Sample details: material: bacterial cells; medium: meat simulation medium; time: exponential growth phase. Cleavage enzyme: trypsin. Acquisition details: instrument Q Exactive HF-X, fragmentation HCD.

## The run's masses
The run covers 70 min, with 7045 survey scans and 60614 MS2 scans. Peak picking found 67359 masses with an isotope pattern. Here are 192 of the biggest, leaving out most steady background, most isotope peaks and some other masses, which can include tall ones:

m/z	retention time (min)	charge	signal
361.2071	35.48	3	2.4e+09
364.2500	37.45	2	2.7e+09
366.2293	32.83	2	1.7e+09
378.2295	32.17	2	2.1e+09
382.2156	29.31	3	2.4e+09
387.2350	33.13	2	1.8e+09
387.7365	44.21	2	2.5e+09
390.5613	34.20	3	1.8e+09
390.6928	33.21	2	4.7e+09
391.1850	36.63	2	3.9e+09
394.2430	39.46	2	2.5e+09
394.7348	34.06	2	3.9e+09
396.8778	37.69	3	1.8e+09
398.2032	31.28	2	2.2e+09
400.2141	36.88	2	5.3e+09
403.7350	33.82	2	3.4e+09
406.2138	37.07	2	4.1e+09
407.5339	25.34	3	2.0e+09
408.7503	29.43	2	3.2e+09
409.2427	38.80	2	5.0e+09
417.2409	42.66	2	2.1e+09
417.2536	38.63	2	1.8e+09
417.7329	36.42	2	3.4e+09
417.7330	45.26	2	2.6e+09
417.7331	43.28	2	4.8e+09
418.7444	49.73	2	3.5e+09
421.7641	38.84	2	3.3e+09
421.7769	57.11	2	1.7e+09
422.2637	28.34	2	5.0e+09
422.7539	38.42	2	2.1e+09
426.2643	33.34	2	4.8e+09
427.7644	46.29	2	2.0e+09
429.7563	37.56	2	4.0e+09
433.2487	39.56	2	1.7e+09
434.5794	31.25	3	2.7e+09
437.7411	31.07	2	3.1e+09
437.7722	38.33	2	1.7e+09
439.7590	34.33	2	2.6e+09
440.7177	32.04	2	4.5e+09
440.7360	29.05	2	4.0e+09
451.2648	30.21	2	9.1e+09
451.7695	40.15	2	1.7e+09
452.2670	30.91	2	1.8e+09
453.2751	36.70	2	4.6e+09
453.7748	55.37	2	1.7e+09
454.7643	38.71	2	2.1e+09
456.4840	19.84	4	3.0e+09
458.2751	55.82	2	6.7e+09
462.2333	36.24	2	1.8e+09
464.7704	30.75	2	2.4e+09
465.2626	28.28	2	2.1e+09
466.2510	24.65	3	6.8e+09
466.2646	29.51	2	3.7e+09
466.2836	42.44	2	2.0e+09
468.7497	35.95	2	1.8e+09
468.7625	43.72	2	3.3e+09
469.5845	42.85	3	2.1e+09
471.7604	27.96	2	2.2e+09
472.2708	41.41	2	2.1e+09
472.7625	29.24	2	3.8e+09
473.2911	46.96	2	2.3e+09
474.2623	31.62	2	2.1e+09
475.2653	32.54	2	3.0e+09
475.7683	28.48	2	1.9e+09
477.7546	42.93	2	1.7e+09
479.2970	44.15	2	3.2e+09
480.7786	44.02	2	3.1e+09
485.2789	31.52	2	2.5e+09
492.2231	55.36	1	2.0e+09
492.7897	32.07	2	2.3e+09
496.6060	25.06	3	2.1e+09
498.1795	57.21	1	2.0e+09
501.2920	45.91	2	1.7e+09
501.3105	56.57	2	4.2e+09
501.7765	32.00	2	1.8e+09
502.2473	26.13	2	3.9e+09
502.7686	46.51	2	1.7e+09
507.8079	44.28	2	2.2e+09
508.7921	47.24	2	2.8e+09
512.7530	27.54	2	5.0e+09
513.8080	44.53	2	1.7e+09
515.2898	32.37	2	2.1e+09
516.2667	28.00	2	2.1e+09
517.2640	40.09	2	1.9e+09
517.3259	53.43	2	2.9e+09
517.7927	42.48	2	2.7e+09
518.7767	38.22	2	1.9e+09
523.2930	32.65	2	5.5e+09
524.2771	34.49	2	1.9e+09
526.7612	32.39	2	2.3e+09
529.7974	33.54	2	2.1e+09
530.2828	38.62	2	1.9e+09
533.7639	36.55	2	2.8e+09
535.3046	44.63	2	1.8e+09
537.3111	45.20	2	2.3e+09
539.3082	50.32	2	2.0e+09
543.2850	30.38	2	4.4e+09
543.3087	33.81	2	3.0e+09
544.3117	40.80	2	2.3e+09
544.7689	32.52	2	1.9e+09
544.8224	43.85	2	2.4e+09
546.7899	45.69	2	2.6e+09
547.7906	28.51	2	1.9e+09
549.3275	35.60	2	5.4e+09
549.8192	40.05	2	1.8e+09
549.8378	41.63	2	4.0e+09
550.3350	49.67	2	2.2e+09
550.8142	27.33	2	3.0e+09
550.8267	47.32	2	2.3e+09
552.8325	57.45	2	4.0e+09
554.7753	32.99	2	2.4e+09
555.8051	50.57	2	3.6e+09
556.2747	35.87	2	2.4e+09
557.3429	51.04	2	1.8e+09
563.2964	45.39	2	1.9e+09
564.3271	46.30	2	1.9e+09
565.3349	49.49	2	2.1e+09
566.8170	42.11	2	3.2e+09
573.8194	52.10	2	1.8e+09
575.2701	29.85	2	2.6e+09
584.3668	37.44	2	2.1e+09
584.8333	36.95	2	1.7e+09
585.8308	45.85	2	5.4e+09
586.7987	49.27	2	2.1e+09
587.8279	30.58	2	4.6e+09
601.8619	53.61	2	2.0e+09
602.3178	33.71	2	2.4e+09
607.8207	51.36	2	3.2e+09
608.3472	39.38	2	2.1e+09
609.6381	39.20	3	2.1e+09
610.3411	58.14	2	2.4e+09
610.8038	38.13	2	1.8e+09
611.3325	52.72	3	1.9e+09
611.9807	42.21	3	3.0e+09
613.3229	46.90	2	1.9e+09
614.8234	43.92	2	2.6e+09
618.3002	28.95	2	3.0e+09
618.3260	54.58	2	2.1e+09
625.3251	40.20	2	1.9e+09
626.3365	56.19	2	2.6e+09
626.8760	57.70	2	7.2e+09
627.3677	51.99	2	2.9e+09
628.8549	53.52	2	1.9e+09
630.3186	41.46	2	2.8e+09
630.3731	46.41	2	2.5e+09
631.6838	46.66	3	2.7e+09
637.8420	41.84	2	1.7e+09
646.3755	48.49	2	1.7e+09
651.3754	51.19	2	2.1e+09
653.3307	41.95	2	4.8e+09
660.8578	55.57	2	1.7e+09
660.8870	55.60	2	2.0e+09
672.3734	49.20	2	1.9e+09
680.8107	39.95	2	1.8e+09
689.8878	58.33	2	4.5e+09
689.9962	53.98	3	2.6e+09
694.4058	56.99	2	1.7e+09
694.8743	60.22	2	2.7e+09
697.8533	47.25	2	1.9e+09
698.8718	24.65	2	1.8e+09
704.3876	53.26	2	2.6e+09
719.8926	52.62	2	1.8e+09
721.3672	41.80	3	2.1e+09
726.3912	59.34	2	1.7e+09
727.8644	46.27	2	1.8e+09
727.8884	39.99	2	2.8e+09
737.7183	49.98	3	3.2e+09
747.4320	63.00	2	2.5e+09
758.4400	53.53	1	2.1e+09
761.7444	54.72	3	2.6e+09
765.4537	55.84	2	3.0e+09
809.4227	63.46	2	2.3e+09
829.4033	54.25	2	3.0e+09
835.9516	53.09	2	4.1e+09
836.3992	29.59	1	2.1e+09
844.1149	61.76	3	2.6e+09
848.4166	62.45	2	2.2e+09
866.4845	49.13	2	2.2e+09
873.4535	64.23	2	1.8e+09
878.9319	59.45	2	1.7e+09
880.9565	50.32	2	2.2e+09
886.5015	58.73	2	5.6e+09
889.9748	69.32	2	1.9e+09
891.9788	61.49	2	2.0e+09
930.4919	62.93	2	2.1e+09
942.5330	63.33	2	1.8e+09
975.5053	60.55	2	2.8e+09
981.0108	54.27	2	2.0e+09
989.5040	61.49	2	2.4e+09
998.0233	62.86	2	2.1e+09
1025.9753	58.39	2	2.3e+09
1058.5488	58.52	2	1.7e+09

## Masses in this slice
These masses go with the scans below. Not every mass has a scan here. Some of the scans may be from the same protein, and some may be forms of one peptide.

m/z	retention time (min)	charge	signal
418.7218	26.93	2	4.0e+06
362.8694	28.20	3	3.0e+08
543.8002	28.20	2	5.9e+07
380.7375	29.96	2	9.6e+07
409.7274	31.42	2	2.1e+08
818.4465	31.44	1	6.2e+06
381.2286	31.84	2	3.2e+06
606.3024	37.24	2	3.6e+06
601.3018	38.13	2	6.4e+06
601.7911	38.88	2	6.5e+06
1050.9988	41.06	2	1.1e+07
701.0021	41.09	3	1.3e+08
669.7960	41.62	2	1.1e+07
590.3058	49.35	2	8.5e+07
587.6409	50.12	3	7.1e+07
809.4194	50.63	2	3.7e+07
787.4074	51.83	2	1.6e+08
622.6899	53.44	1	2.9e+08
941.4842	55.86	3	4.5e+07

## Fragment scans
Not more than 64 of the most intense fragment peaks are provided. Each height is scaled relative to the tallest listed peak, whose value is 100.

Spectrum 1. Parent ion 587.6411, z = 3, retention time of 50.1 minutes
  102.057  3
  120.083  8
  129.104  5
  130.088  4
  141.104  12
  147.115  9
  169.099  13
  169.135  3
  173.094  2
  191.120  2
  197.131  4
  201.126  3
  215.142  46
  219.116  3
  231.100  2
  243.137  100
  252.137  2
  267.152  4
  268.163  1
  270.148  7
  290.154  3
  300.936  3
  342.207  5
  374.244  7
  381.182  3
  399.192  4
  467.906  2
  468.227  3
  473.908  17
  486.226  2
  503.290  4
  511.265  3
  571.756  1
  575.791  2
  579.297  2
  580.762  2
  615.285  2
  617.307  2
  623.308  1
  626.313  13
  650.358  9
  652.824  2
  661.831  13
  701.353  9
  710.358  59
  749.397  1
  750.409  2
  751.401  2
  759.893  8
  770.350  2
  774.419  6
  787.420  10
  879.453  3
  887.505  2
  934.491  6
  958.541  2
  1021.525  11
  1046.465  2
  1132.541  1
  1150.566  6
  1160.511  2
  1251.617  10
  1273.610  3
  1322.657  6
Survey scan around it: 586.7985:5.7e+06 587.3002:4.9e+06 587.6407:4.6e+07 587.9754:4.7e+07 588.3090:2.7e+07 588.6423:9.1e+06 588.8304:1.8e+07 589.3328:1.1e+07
Putative IDs:
1. LEVPATESFHFEGGIK	99%
Annotation: b2+ = 243.14; y13++ = 710.36; a2+ = 215.14; y13+++ = 473.91; internal-PA = 169.10; y11++ = 626.31; y12++ = 661.83; internal-PA-CO = 141.10; y9+ = 1021.53; y7+ = 787.42; y11+ = 1251.62; y13-H2O++ = 701.35; y6+ = 650.36; y1+ = 147.12; immonium F = 120.08; y14++ = 759.89; y4+ = 374.24; internal-PAT = 270.15; y12+ = 1322.66; y8+ = 934.49; y10+ = 1150.57; b3+ = 342.21; y1-H2O+ = 129.10; y1-NH3+ = 130.09; y5+ = 503.29; internal-VP = 197.13; internal-PATE = 399.19; y9++ = 511.27; internal-VP-CO = 169.14; immonium E = 102.06; y11-H2O++ = 617.31; internal-TE = 231.10; internal-PAT-H2O = 252.14; y12-H2O++ = 652.82; y10++ = 575.79; internal-AT = 173.09; internal-PATES = 486.23

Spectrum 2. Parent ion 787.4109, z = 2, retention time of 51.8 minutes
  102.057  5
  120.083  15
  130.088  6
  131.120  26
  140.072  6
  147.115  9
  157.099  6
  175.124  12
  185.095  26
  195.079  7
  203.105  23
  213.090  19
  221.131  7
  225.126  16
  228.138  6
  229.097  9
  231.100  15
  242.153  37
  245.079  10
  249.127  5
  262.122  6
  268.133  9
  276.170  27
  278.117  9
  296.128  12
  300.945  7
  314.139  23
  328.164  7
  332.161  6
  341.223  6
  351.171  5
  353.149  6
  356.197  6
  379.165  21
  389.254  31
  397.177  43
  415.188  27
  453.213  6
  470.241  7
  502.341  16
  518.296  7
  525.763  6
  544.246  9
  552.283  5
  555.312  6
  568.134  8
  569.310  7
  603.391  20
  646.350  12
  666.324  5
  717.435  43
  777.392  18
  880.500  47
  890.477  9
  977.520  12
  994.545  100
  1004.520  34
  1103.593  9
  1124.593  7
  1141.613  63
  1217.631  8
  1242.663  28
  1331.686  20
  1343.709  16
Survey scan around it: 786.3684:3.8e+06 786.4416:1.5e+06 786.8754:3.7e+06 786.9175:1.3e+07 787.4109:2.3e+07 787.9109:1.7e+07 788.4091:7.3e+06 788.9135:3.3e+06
Putative IDs:
1. ETTTFNYNTLLTR	99%
Annotation: y8+ = 994.55; y9+ = 1141.61; y7+ = 880.50; y6+ = 717.44; y3+ = 389.25; y10+ = 1242.66; b4-H2O+ = 415.19; y2+ = 276.17; a2+ = 203.11; b3-H2O+ = 314.14; internal-YNT = 379.17; y5+ = 603.39; b2-H2O+ = 213.09; y4+ = 502.34; y11+ = 1343.71; b2+ = 231.10; immonium F = 120.08; y8-NH3+ = 977.52; y1+ = 175.12; internal-NY = 278.12; y9-NH3+ = 1124.59; internal-TF-CO = 221.13; internal-FN = 262.12; internal-TF = 249.13; a1+ = 102.06
Likely co-fragmented peptide: LQNNVNLMQELEK, 2+, precursor 786.92. Ions: y1+ = 147.12; b2+ = 242.15; b3+ = 356.20; b4+ = 470.24; b5+ = 569.31; y5+ = 646.35; y6+ = 777.39; y7+ = 890.48; y8+ = 1004.52; y9+ = 1103.59; y10+ = 1217.63; y11+ = 1331.69

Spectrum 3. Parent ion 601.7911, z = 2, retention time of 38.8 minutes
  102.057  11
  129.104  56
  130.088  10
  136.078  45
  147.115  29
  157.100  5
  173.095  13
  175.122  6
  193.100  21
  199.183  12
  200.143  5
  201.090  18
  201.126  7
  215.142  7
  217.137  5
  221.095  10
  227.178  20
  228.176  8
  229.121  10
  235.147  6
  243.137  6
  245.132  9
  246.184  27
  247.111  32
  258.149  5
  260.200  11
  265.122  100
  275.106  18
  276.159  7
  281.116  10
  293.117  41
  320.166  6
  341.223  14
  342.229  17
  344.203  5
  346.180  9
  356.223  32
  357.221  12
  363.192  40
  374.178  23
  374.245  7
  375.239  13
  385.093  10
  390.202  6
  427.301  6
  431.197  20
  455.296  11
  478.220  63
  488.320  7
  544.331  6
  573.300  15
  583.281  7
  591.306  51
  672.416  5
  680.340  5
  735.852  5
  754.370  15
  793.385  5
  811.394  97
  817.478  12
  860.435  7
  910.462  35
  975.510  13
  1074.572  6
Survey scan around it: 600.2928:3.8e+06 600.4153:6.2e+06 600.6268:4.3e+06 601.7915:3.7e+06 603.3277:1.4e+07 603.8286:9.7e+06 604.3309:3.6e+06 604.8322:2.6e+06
Putative IDs:
1. EYVGYLN[+0.9840]SEK	99%
Annotation: a2+ = 265.12; y7+ = 811.39; y4+ = 478.22; y1-H2O+ = 129.10; y5+ = 591.31; immonium Y = 136.08; b2+ = 293.12; y3+ = 363.19; y8+ = 910.46; y1+ = 147.12; b3-H2O+ = 374.18; internal-GY-CO = 193.10; b4-H2O+ = 431.20; b2-H2O+ = 275.11; y6+ = 754.37; y5-H2O+ = 573.30; a1+ = 102.06; internal-GY = 221.10; y1-NH3+ = 130.09; internal-LN[+0.9840] = 229.12; y2+ = 276.16; internal-LN[+0.9840]-CO = 201.13; internal-YVG = 320.17; y7-H2O+ = 793.39; y2-H2O+ = 258.15; internal-VG = 157.10

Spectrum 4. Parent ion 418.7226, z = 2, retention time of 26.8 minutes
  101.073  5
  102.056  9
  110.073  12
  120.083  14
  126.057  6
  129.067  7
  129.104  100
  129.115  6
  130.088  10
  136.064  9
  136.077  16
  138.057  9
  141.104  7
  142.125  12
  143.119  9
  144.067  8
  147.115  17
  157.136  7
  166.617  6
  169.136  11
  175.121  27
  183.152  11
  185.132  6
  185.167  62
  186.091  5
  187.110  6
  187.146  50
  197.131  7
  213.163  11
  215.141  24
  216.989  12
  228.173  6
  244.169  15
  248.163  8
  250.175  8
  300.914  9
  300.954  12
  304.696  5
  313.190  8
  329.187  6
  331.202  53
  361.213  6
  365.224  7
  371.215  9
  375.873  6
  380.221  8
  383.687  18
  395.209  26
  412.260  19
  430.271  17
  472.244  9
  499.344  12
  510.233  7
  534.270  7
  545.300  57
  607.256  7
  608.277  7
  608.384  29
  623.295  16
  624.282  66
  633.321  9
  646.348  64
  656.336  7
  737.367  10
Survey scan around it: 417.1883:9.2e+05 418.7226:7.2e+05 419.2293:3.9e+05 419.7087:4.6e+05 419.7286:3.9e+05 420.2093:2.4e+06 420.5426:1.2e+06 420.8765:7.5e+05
Putative IDs:
1. VINDYGR	95%
Annotation: y5+ = 624.28; a2+ = 185.17; y1+ = 175.12; y3+ = 395.21; immonium Y = 136.08; b2+ = 213.16; y6+ = 737.37; y4+ = 510.23; y5-NH3+ = 607.26; immonium R = 129.12

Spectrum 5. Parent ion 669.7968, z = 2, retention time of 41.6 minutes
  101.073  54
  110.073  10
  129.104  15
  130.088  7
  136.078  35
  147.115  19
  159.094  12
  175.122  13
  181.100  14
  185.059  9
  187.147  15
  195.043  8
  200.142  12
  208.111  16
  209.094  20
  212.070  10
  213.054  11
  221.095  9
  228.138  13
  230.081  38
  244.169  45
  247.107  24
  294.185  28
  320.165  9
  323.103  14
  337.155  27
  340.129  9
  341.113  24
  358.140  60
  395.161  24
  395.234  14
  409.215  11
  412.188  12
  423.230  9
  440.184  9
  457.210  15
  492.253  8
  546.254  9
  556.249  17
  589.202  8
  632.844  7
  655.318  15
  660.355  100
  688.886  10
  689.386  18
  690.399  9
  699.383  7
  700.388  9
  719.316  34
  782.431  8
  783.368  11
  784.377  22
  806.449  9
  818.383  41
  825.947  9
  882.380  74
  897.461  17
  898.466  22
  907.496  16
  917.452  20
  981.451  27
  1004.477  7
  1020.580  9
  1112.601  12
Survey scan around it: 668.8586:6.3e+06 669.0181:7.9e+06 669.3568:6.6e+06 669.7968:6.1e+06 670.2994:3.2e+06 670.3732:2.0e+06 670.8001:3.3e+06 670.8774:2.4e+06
Putative IDs:
1. DNQVYYM[+15.9949]DFK	99%
Annotation: y6+ = 882.38; b3+ = 358.14; immonium Q = 101.07; y6-CH4SO+ = 818.38; b2+ = 230.08; immonium Y = 136.08; y5+ = 719.32; y2+ = 294.19; y7+ = 981.45; b3-NH3+ = 341.11; y7-CH4SO+ = 917.45; y1+ = 147.12; y4+ = 556.25; y1-H2O+ = 129.10; b4+ = 457.21; y5-CH4SO+ = 655.32; y3+ = 409.22; b2-NH3+ = 213.05; b2-H2O+ = 212.07; y8-H2O++ = 546.25; b3-H2O+ = 340.13; b4-NH3+ = 440.18; internal-YYM[+15.9949]D = 589.20; y4-CH4SO+ = 492.25; y1-NH3+ = 130.09

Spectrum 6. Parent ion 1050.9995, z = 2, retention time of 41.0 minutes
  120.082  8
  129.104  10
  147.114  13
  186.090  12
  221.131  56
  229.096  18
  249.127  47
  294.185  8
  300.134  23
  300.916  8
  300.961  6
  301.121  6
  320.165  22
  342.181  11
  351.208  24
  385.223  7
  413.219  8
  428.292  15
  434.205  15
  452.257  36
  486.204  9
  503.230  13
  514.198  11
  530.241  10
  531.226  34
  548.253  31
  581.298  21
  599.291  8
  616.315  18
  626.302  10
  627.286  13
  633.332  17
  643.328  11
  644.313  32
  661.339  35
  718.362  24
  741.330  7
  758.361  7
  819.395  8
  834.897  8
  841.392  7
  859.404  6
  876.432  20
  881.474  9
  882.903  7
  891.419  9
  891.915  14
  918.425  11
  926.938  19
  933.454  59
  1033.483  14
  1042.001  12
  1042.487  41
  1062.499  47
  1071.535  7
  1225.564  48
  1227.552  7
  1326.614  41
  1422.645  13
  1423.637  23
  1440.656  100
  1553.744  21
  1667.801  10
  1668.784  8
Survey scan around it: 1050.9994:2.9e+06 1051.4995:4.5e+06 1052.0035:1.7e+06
Putative IDs:
1. TFANNINTYEGGTHETGFK	99%
Annotation: y13+ = 1440.66; y9+ = 933.45; a2+ = 221.13; b11+ = 1225.56; b2+ = 249.13; y10+ = 1062.50; precursor-NH3++ = 1042.49; y12+ = 1326.61; y4+ = 452.26; b6+ = 661.34; b5-NH3+ = 531.23; b6-NH3+ = 644.31; b5+ = 548.25; y3+ = 351.21; y6+ = 718.36; y13-NH3+ = 1423.64; internal-ANN = 300.13; b3+ = 320.17; y5+ = 581.30; y14+ = 1553.74; b8+ = 876.43; y17++ = 926.94; internal-NN = 229.10; b4+ = 434.21; y16++ iso1 = 891.92; y13-H2O+ = 1422.65; y1+ = 147.11; precursor-H2O++ = 1042.00; internal-AN = 186.09; y17-NH3++ = 918.43; b6-H2O+ = 643.33; internal-NNI = 342.18; b5-H2O+ = 530.24; y1-H2O+ = 129.10; y15+ = 1667.80; y16++ = 891.42; y2+ = 294.19; internal-ANNI = 413.22; immonium F = 120.08; y16-NH3++ = 882.90; b7-NH3+ = 758.36; b8-NH3+ = 859.40

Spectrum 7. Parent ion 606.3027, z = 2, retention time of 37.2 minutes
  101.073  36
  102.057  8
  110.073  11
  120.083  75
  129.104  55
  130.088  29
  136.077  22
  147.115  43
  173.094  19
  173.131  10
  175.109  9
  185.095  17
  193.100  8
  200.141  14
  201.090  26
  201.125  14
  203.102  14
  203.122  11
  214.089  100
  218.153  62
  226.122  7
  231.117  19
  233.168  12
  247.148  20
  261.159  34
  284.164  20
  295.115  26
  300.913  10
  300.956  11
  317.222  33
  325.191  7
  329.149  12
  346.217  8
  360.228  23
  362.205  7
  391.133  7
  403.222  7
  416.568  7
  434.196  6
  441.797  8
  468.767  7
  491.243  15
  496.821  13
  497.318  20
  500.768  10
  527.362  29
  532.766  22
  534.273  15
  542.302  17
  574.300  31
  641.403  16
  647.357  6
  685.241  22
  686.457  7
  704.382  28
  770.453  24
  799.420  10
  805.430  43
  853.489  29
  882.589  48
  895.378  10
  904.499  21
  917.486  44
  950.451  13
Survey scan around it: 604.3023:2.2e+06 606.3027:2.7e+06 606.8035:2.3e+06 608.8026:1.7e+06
Putative IDs:
1. FM[+15.9949]M[+15.9949]ENPIVAK	99%
Annotation: immonium F = 120.08; y2+ = 218.15; y1-H2O+ = 129.10; y8+ = 917.49; y1+ = 147.12; y3+ = 317.22; precursor-CH4SO++ = 574.30; y5+ = 527.36; y1-NH3+ = 130.09; y8-CH4SO+ = 853.49; b2+ = 295.12; y7+ = 770.45; y9++ = 532.77; b5+ = 685.24; b2-CH4SO+ = 231.12; y6+ = 641.40; y2-H2O+ = 200.14; y2-NH3+ = 201.13; b7+ = 895.38; y9-CH4SO++ = 500.77; immonium E = 102.06; internal-M[+15.9949]EN = 391.13; internal-NPI = 325.19

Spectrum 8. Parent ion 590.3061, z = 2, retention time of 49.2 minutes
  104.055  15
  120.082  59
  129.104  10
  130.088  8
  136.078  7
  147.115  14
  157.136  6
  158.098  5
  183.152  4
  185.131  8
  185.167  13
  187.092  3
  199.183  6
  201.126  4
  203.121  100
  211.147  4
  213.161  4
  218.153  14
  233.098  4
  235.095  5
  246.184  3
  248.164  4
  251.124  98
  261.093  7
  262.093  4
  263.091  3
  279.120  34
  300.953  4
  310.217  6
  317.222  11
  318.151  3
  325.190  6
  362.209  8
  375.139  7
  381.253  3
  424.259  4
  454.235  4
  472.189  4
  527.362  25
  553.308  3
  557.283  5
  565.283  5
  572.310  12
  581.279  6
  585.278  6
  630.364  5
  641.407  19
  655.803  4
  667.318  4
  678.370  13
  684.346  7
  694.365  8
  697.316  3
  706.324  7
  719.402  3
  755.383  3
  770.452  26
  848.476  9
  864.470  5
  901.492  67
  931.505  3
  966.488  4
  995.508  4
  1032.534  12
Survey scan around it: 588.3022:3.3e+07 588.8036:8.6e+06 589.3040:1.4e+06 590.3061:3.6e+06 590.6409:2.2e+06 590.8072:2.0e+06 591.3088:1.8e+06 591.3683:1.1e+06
Compared with scan 7, this peptide measures about 31.99 Da lighter. Shared peaks include that scan's y1+, y2+, y3+, y5+, y6+ and y7+.
Putative IDs:
1. FMMENPIVAK	99%
Annotation: a2+ = 251.12; y8+ = 901.49; immonium F = 120.08; b2+ = 279.12; y7+ = 770.45; y5+ = 527.36; y6+ = 641.41; immonium M = 104.06; y1+ = 147.12; y2+ = 218.15; internal-IV-CO = 185.17; y9+ = 1032.53; y3+ = 317.22; y1-H2O+ = 129.10; y1-NH3+ = 130.09; internal-ME = 261.09; internal-MEN = 375.14; internal-NPI = 325.19; internal-PIV = 310.22; internal-MM-CO = 235.10; internal-IV = 213.16; internal-ME-CO = 233.10; y2-NH3+ = 201.13; internal-PI = 211.15; internal-PI-CO = 183.15; internal-MENP = 472.19; internal-NPIV = 424.26; internal-ENPI = 454.24; internal-MM = 263.09; internal-PIVA = 381.25

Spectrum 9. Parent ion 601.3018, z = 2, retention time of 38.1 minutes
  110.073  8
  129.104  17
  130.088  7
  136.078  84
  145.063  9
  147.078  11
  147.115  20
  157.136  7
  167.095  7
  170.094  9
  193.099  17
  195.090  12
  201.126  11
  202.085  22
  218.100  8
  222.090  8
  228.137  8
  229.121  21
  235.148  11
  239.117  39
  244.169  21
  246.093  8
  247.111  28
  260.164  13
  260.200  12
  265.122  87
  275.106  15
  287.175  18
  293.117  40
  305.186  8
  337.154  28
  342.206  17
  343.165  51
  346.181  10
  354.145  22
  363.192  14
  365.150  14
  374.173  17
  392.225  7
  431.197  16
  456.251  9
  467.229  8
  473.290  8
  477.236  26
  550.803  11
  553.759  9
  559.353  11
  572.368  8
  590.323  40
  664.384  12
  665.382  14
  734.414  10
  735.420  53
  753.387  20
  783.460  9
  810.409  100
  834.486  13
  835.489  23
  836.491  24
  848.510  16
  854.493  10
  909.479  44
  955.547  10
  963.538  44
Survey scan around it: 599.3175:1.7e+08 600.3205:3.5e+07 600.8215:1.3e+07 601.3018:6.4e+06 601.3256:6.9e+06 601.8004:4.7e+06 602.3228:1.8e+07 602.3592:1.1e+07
Against scan 3, the neutral mass is about 0.98 Da lighter. Shared peaks include scan 3's b2+, y1+ and y3+. Shifted by that mass: that scan's y4+ to 477.24, y5+ to 590.32, y6+ to 753.39, y7+ to 810.41, y8+ to 909.48.
Putative IDs:
1. EYVGYLNSEK	90%
Annotation: y7+ = 810.41; a2+ = 265.12; immonium Y = 136.08; y8+ = 909.48; b2+ = 293.12; y5+ = 590.32; y4+ = 477.24; internal-NS = 202.09; y1+ = 147.12; y6+ = 753.39; b3-H2O+ = 374.17; y1-H2O+ = 129.10; b4-H2O+ = 431.20; b2-H2O+ = 275.11; y3+ = 363.19; internal-LN = 228.14; y1-NH3+ = 130.09
Likely co-fragmented peptide: THDIYVIGGAR, 2+, precursor 601.33. Ions: b2+ = 239.12; b3+ = 354.15; b4+ = 467.23; y5+ = 473.29; y7+ = 735.42; y8+ = 848.51; y9+ = 963.54

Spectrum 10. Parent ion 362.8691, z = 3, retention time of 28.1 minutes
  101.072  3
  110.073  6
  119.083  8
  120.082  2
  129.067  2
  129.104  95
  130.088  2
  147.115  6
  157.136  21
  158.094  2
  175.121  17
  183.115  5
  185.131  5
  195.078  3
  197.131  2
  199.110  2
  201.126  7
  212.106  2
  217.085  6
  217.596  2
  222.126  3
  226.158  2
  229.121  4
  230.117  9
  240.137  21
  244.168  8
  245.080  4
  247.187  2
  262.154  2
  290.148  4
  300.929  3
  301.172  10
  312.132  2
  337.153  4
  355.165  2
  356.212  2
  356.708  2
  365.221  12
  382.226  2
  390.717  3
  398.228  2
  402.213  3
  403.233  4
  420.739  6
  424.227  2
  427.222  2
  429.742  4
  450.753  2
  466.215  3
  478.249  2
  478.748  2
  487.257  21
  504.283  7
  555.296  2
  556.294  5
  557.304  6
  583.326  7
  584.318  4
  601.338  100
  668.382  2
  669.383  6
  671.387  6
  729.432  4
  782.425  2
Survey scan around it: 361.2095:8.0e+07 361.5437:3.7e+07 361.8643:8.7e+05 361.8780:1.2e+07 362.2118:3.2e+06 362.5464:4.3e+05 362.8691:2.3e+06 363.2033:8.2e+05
Putative IDs:
1. LDEKPTIDR	99%
Annotation: y5+ = 601.34; y8++ = 487.26; y1+ = 175.12; y6++ = 365.22; y5++ = 301.17; y4+ = 504.28; a2+ = 201.13; y5-H2O+ = 583.33; y7-H2O++ = 420.74; internal-DE-CO = 217.09; y2+ = 290.15; y3+ = 403.23; y6+ = 729.43; y7++ = 429.74; b2+ = 229.12; internal-DE = 245.08; b7-NH3++ = 390.72; y6-H2O++ = 356.21; y8-NH3++ = 478.75; internal-PTID = 427.22; y8-H2O++ = 478.25; y1-NH3+ = 158.09; internal-KP = 226.16; y6-NH3++ = 356.71; internal-PT = 199.11

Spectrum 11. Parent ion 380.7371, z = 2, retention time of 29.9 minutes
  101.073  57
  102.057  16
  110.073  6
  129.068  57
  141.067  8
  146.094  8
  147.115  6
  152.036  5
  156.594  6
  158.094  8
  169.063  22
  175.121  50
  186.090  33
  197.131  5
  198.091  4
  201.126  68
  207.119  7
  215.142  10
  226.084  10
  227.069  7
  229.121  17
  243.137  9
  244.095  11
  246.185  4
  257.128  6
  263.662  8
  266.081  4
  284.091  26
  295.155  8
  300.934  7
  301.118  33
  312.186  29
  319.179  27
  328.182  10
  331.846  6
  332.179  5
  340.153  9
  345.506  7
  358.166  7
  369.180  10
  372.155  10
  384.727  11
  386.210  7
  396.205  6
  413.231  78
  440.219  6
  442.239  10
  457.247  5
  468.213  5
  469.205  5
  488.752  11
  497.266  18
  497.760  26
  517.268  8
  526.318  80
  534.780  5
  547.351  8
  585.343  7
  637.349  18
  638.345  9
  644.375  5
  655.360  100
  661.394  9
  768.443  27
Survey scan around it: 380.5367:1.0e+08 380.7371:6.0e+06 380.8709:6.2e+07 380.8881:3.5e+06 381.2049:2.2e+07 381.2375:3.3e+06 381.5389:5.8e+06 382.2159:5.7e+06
Putative IDs:
1. VNTSIVK	40%
2. other	60%
Annotation: b5-H2O+ = 497.27; y4-NH3++ = 215.14; y6+ = 661.39; y5+ = 547.35; y1+ = 147.12; y2+ = 246.19

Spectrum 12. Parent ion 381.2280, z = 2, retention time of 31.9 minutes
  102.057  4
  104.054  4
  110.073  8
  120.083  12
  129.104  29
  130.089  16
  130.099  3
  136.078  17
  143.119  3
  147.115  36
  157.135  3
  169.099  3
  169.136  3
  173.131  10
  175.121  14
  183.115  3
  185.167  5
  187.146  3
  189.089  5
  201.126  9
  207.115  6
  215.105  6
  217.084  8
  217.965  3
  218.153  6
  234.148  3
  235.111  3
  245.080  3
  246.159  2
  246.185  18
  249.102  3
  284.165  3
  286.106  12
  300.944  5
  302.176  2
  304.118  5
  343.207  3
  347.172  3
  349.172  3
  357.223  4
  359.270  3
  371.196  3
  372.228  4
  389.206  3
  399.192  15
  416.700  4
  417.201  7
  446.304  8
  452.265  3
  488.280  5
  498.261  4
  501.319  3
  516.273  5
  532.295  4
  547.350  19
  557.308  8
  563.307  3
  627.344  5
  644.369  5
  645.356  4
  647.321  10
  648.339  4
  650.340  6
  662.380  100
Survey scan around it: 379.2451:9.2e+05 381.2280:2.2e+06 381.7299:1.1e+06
Putative IDs:
1. VN[+0.9840]TSIVK	99%
Annotation: y6+ = 662.38; y1+ = 147.12; y1-H2O+ = 129.10; y5+ = 547.35; y2+ = 246.19; y1-NH3+ = 130.09; internal-N[+0.9840]TS-H2O = 286.11; internal-SI-CO = 173.13; internal-SI = 201.13; y4+ = 446.30; internal-N[+0.9840]T = 217.08; internal-N[+0.9840]TSI = 417.20; b2+ = 215.11; y6-H2O+ = 644.37; internal-N[+0.9840]TS = 304.12; internal-TS = 189.09; a5+ = 488.28; b5+ = 516.27; y6-NH3+ = 645.36; b5-H2O+ = 498.26; internal-SI-H2O = 183.12; internal-TSI-H2O = 284.17; y3+ = 359.27; internal-TSI = 302.18

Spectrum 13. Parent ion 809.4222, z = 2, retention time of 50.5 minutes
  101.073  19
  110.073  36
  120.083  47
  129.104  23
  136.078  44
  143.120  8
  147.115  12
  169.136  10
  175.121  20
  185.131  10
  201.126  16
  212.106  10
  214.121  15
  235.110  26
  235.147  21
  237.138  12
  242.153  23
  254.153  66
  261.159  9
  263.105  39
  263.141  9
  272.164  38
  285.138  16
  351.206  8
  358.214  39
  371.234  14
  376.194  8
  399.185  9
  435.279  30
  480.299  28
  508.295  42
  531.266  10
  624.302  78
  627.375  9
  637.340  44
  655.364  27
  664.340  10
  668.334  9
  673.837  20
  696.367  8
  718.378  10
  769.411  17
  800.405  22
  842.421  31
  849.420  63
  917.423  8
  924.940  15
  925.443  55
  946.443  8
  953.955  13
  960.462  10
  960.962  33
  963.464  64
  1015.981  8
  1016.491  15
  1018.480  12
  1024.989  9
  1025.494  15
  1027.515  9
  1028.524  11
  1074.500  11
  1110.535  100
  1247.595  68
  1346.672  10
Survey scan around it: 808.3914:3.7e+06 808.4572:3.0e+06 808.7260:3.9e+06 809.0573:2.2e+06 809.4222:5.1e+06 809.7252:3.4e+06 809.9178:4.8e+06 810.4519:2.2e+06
Putative IDs:
1. GTIVHFNPDSDIFR	90%
Annotation: y9+ = 1110.54; y10++ = 624.30; y10+ = 1247.60; b3-H2O+ = 254.15; y8+ = 963.46; y7+ = 849.42; immonium F = 120.08; y5+ = 637.34; b5+ = 508.30; b3+ = 272.16; immonium H = 110.07; y3+ = 435.28; a5+ = 480.30; b6+ = 655.36; precursor-H2O++ = 800.41; y11++ = 673.84; y1+ = 175.12; b7+ = 769.41; internal-HF = 285.14; b4+ = 371.23; internal-VH = 237.14; y11+ = 1346.67; internal-NP = 212.11; internal-HFN = 399.19; internal-DIF = 376.19; y8-NH3+ = 946.44

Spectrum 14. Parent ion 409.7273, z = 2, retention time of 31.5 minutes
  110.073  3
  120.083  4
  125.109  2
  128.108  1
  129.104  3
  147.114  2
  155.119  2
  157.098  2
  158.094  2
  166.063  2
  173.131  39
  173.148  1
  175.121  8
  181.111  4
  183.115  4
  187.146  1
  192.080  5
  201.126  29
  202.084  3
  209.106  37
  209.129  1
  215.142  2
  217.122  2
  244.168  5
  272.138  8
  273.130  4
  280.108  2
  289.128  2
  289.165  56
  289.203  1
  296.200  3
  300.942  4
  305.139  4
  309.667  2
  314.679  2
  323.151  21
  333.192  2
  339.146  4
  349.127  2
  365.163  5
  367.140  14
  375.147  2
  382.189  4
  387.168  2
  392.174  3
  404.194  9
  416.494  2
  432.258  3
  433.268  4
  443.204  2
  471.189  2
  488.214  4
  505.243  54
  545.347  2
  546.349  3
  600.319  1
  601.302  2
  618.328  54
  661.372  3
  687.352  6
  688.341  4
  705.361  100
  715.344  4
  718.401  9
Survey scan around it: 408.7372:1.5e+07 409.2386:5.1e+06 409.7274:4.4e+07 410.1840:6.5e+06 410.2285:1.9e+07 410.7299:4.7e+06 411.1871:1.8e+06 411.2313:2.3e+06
Putative IDs:
1. ISITDNR	98%
Annotation: y6+ = 705.36; y2+ = 289.17; y5+ = 618.33; y4+ = 505.24; a2+ = 173.13; b2+ = 201.13; y3+ = 404.19; y1+ = 175.12; y2-NH3+ = 272.14; y6-H2O+ = 687.35; b2-H2O+ = 183.12; y6-NH3+ = 688.34; y4-NH3+ = 488.21; b3-H2O+ = 296.20; internal-IT = 215.14; y5-NH3+ = 601.30; y3-NH3+ = 387.17; y1-NH3+ = 158.09; y5++ = 309.67; internal-IT-CO = 187.15; y5-H2O+ = 600.32

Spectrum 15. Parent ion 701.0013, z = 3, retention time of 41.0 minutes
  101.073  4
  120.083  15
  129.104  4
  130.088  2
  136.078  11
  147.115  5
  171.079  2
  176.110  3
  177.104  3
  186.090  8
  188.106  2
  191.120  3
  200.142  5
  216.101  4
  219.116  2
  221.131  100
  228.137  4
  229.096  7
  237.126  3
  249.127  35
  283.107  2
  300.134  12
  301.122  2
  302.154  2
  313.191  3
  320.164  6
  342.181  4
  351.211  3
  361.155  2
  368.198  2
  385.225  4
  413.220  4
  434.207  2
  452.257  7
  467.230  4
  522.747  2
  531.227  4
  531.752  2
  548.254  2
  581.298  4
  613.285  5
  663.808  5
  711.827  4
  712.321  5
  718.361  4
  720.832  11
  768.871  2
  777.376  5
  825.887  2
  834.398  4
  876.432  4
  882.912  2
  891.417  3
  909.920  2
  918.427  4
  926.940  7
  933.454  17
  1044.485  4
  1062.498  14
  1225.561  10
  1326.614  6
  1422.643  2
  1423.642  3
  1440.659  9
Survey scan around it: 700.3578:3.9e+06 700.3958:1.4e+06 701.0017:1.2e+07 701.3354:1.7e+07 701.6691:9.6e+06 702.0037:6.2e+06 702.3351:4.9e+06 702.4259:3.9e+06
The same neutral mass as scan 6, at another charge and at about the same time. Shared peaks include scan 6's y5+, y6+, y9+, y10+, y12+, y13+, y16++ and y17++.
Putative IDs:
1. TFANNINTYEGGTHETGFK	99%
Annotation: a2+ = 221.13; b2+ = 249.13; y9+ = 933.45; immonium F = 120.08; y10+ = 1062.50; internal-ANN = 300.13; y13++ = 720.83; immonium Y = 136.08; b11+ = 1225.56; y13+ = 1440.66; internal-AN = 186.09; internal-NN = 229.10; y17++ = 926.94; y4+ = 452.26; b3+ = 320.16; y12+ = 1326.61; y14++ = 777.38; y11++ = 613.29; internal-NI-CO = 200.14; y1+ = 147.12; y13-NH3++ = 712.32; y12++ = 663.81; internal-NT = 216.10; internal-NI = 228.14; y17-NH3++ = 918.43; y6+ = 718.36; b8+ = 876.43; y5+ = 581.30; internal-ANNI = 413.22; y1-H2O+ = 129.10; y13-H2O++ = 711.83; y9++ = 467.23; internal-NNI = 342.18; b5-NH3+ = 531.23; y10-H2O+ = 1044.49; y15++ = 834.40; y3+ = 351.21; y16++ = 891.42; y13-NH3+ = 1423.64; internal-FA-CO = 191.12; y3++ = 176.11; y16-NH3++ = 882.91; internal-NT-CO = 188.11; internal-FA = 219.12; y1-NH3+ = 130.09; y15-NH3++ = 825.89; b5+ = 548.25; y10++ = 531.75; b3-H2O+ = 302.15; y10-H2O++ = 522.75; y13-H2O+ = 1422.64; b4+ = 434.21

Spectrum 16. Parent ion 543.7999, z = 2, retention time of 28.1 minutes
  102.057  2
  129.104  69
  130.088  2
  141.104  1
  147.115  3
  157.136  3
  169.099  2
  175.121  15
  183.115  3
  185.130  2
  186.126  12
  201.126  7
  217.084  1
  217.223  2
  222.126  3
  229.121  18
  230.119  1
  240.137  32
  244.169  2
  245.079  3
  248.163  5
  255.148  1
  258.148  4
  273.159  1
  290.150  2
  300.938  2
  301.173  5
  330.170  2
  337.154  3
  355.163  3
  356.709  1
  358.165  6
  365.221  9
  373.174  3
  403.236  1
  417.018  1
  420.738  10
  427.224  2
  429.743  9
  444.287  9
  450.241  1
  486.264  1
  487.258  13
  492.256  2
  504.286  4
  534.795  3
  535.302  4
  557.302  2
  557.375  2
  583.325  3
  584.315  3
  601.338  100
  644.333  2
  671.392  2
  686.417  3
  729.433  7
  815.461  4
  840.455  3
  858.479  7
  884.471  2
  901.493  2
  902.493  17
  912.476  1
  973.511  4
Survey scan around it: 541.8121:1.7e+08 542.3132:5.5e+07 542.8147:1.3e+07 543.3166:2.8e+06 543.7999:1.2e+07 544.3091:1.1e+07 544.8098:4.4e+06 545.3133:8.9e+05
Same neutral mass as scan 10, in a different charge state and at about the same time. Shared peaks include scan 10's y3+, y4+, y5+, y5++, y6+, y6++, y7++ and y8++.
Putative IDs:
1. LDEKPTIDR	99%
Annotation: y5+ = 601.34; internal-EK-H2O = 240.14; b2+ = 229.12; y1+ = 175.12; y8++ = 487.26; y7-H2O++ = 420.74; y7++ = 429.74; y6++ = 365.22; y7+ = 858.48; y6+ = 729.43; a2+ = 201.13; b3+ = 358.17; y5++ = 301.17; internal-EK = 258.15; y4+ = 504.29; y8+ = 973.51; precursor-H2O++ = 534.80; internal-DE = 245.08; y5-NH3+ = 584.32; y5-H2O+ = 583.33; internal-DEK = 373.17; internal-DEK-H2O = 355.16; immonium E = 102.06; internal-PTID = 427.22; y2+ = 290.15; a3+ = 330.17; b8+ = 912.48; b4+ = 486.26; internal-DE-CO = 217.08; y3+ = 403.24; y6-NH3++ = 356.71
Likely co-fragmented peptide: GKSEELPVTK, 2+, precursor 544.31. Ions: y1+ = 147.12; b2+ = 186.13; y2+ = 248.16; b3+ = 273.16; y4+ = 444.29; y5+ = 557.38; b6+ = 644.33; y6+ = 686.42; y7+ = 815.46; b8+ = 840.46; y8+ = 902.49

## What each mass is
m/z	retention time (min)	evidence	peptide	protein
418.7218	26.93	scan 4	VINDYGR	gyrB
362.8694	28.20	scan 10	LDEKPTIDR	gyrB
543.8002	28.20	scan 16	LDEKPTIDR	gyrB
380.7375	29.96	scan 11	VNTSIVK (only a guess)	gyrB, if the peptide is right
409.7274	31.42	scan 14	ISITDNR	gyrB
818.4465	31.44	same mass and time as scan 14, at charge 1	ISITDNR	gyrB
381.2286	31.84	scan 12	VN[+0.9840]TSIVK	gyrB
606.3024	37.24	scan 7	FM[+15.9949]M[+15.9949]ENPIVAK	gyrB
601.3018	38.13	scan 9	EYVGYLNSEK	gyrB
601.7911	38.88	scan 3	EYVGYLN[+0.9840]SEK	gyrB
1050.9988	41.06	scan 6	TFANNINTYEGGTHETGFK	gyrB
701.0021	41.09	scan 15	TFANNINTYEGGTHETGFK	gyrB
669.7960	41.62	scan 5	DNQVYYM[+15.9949]DFK	gyrB
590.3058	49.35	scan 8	FMMENPIVAK	gyrB
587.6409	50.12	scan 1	LEVPATESFHFEGGIK	gyrB
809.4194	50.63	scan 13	GTIVHFNPDSDIFR	gyrB
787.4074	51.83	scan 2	ETTTFNYNTLLTR	gyrB
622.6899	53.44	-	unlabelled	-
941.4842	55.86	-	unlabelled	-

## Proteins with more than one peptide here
- Scans 1, 2, 3, 4, 5, 6, 7, 8, 9, 10, 12, 13, 14, 15 and 16: 11 peptides of DNA gyrase subunit B (gyrB, A0ABM9V4C7). These scans cover residues 166-175, 179-221, 234-266, 301-319, 325-331 and 393-402 of its 669 residues. Scan 11 may belong here too.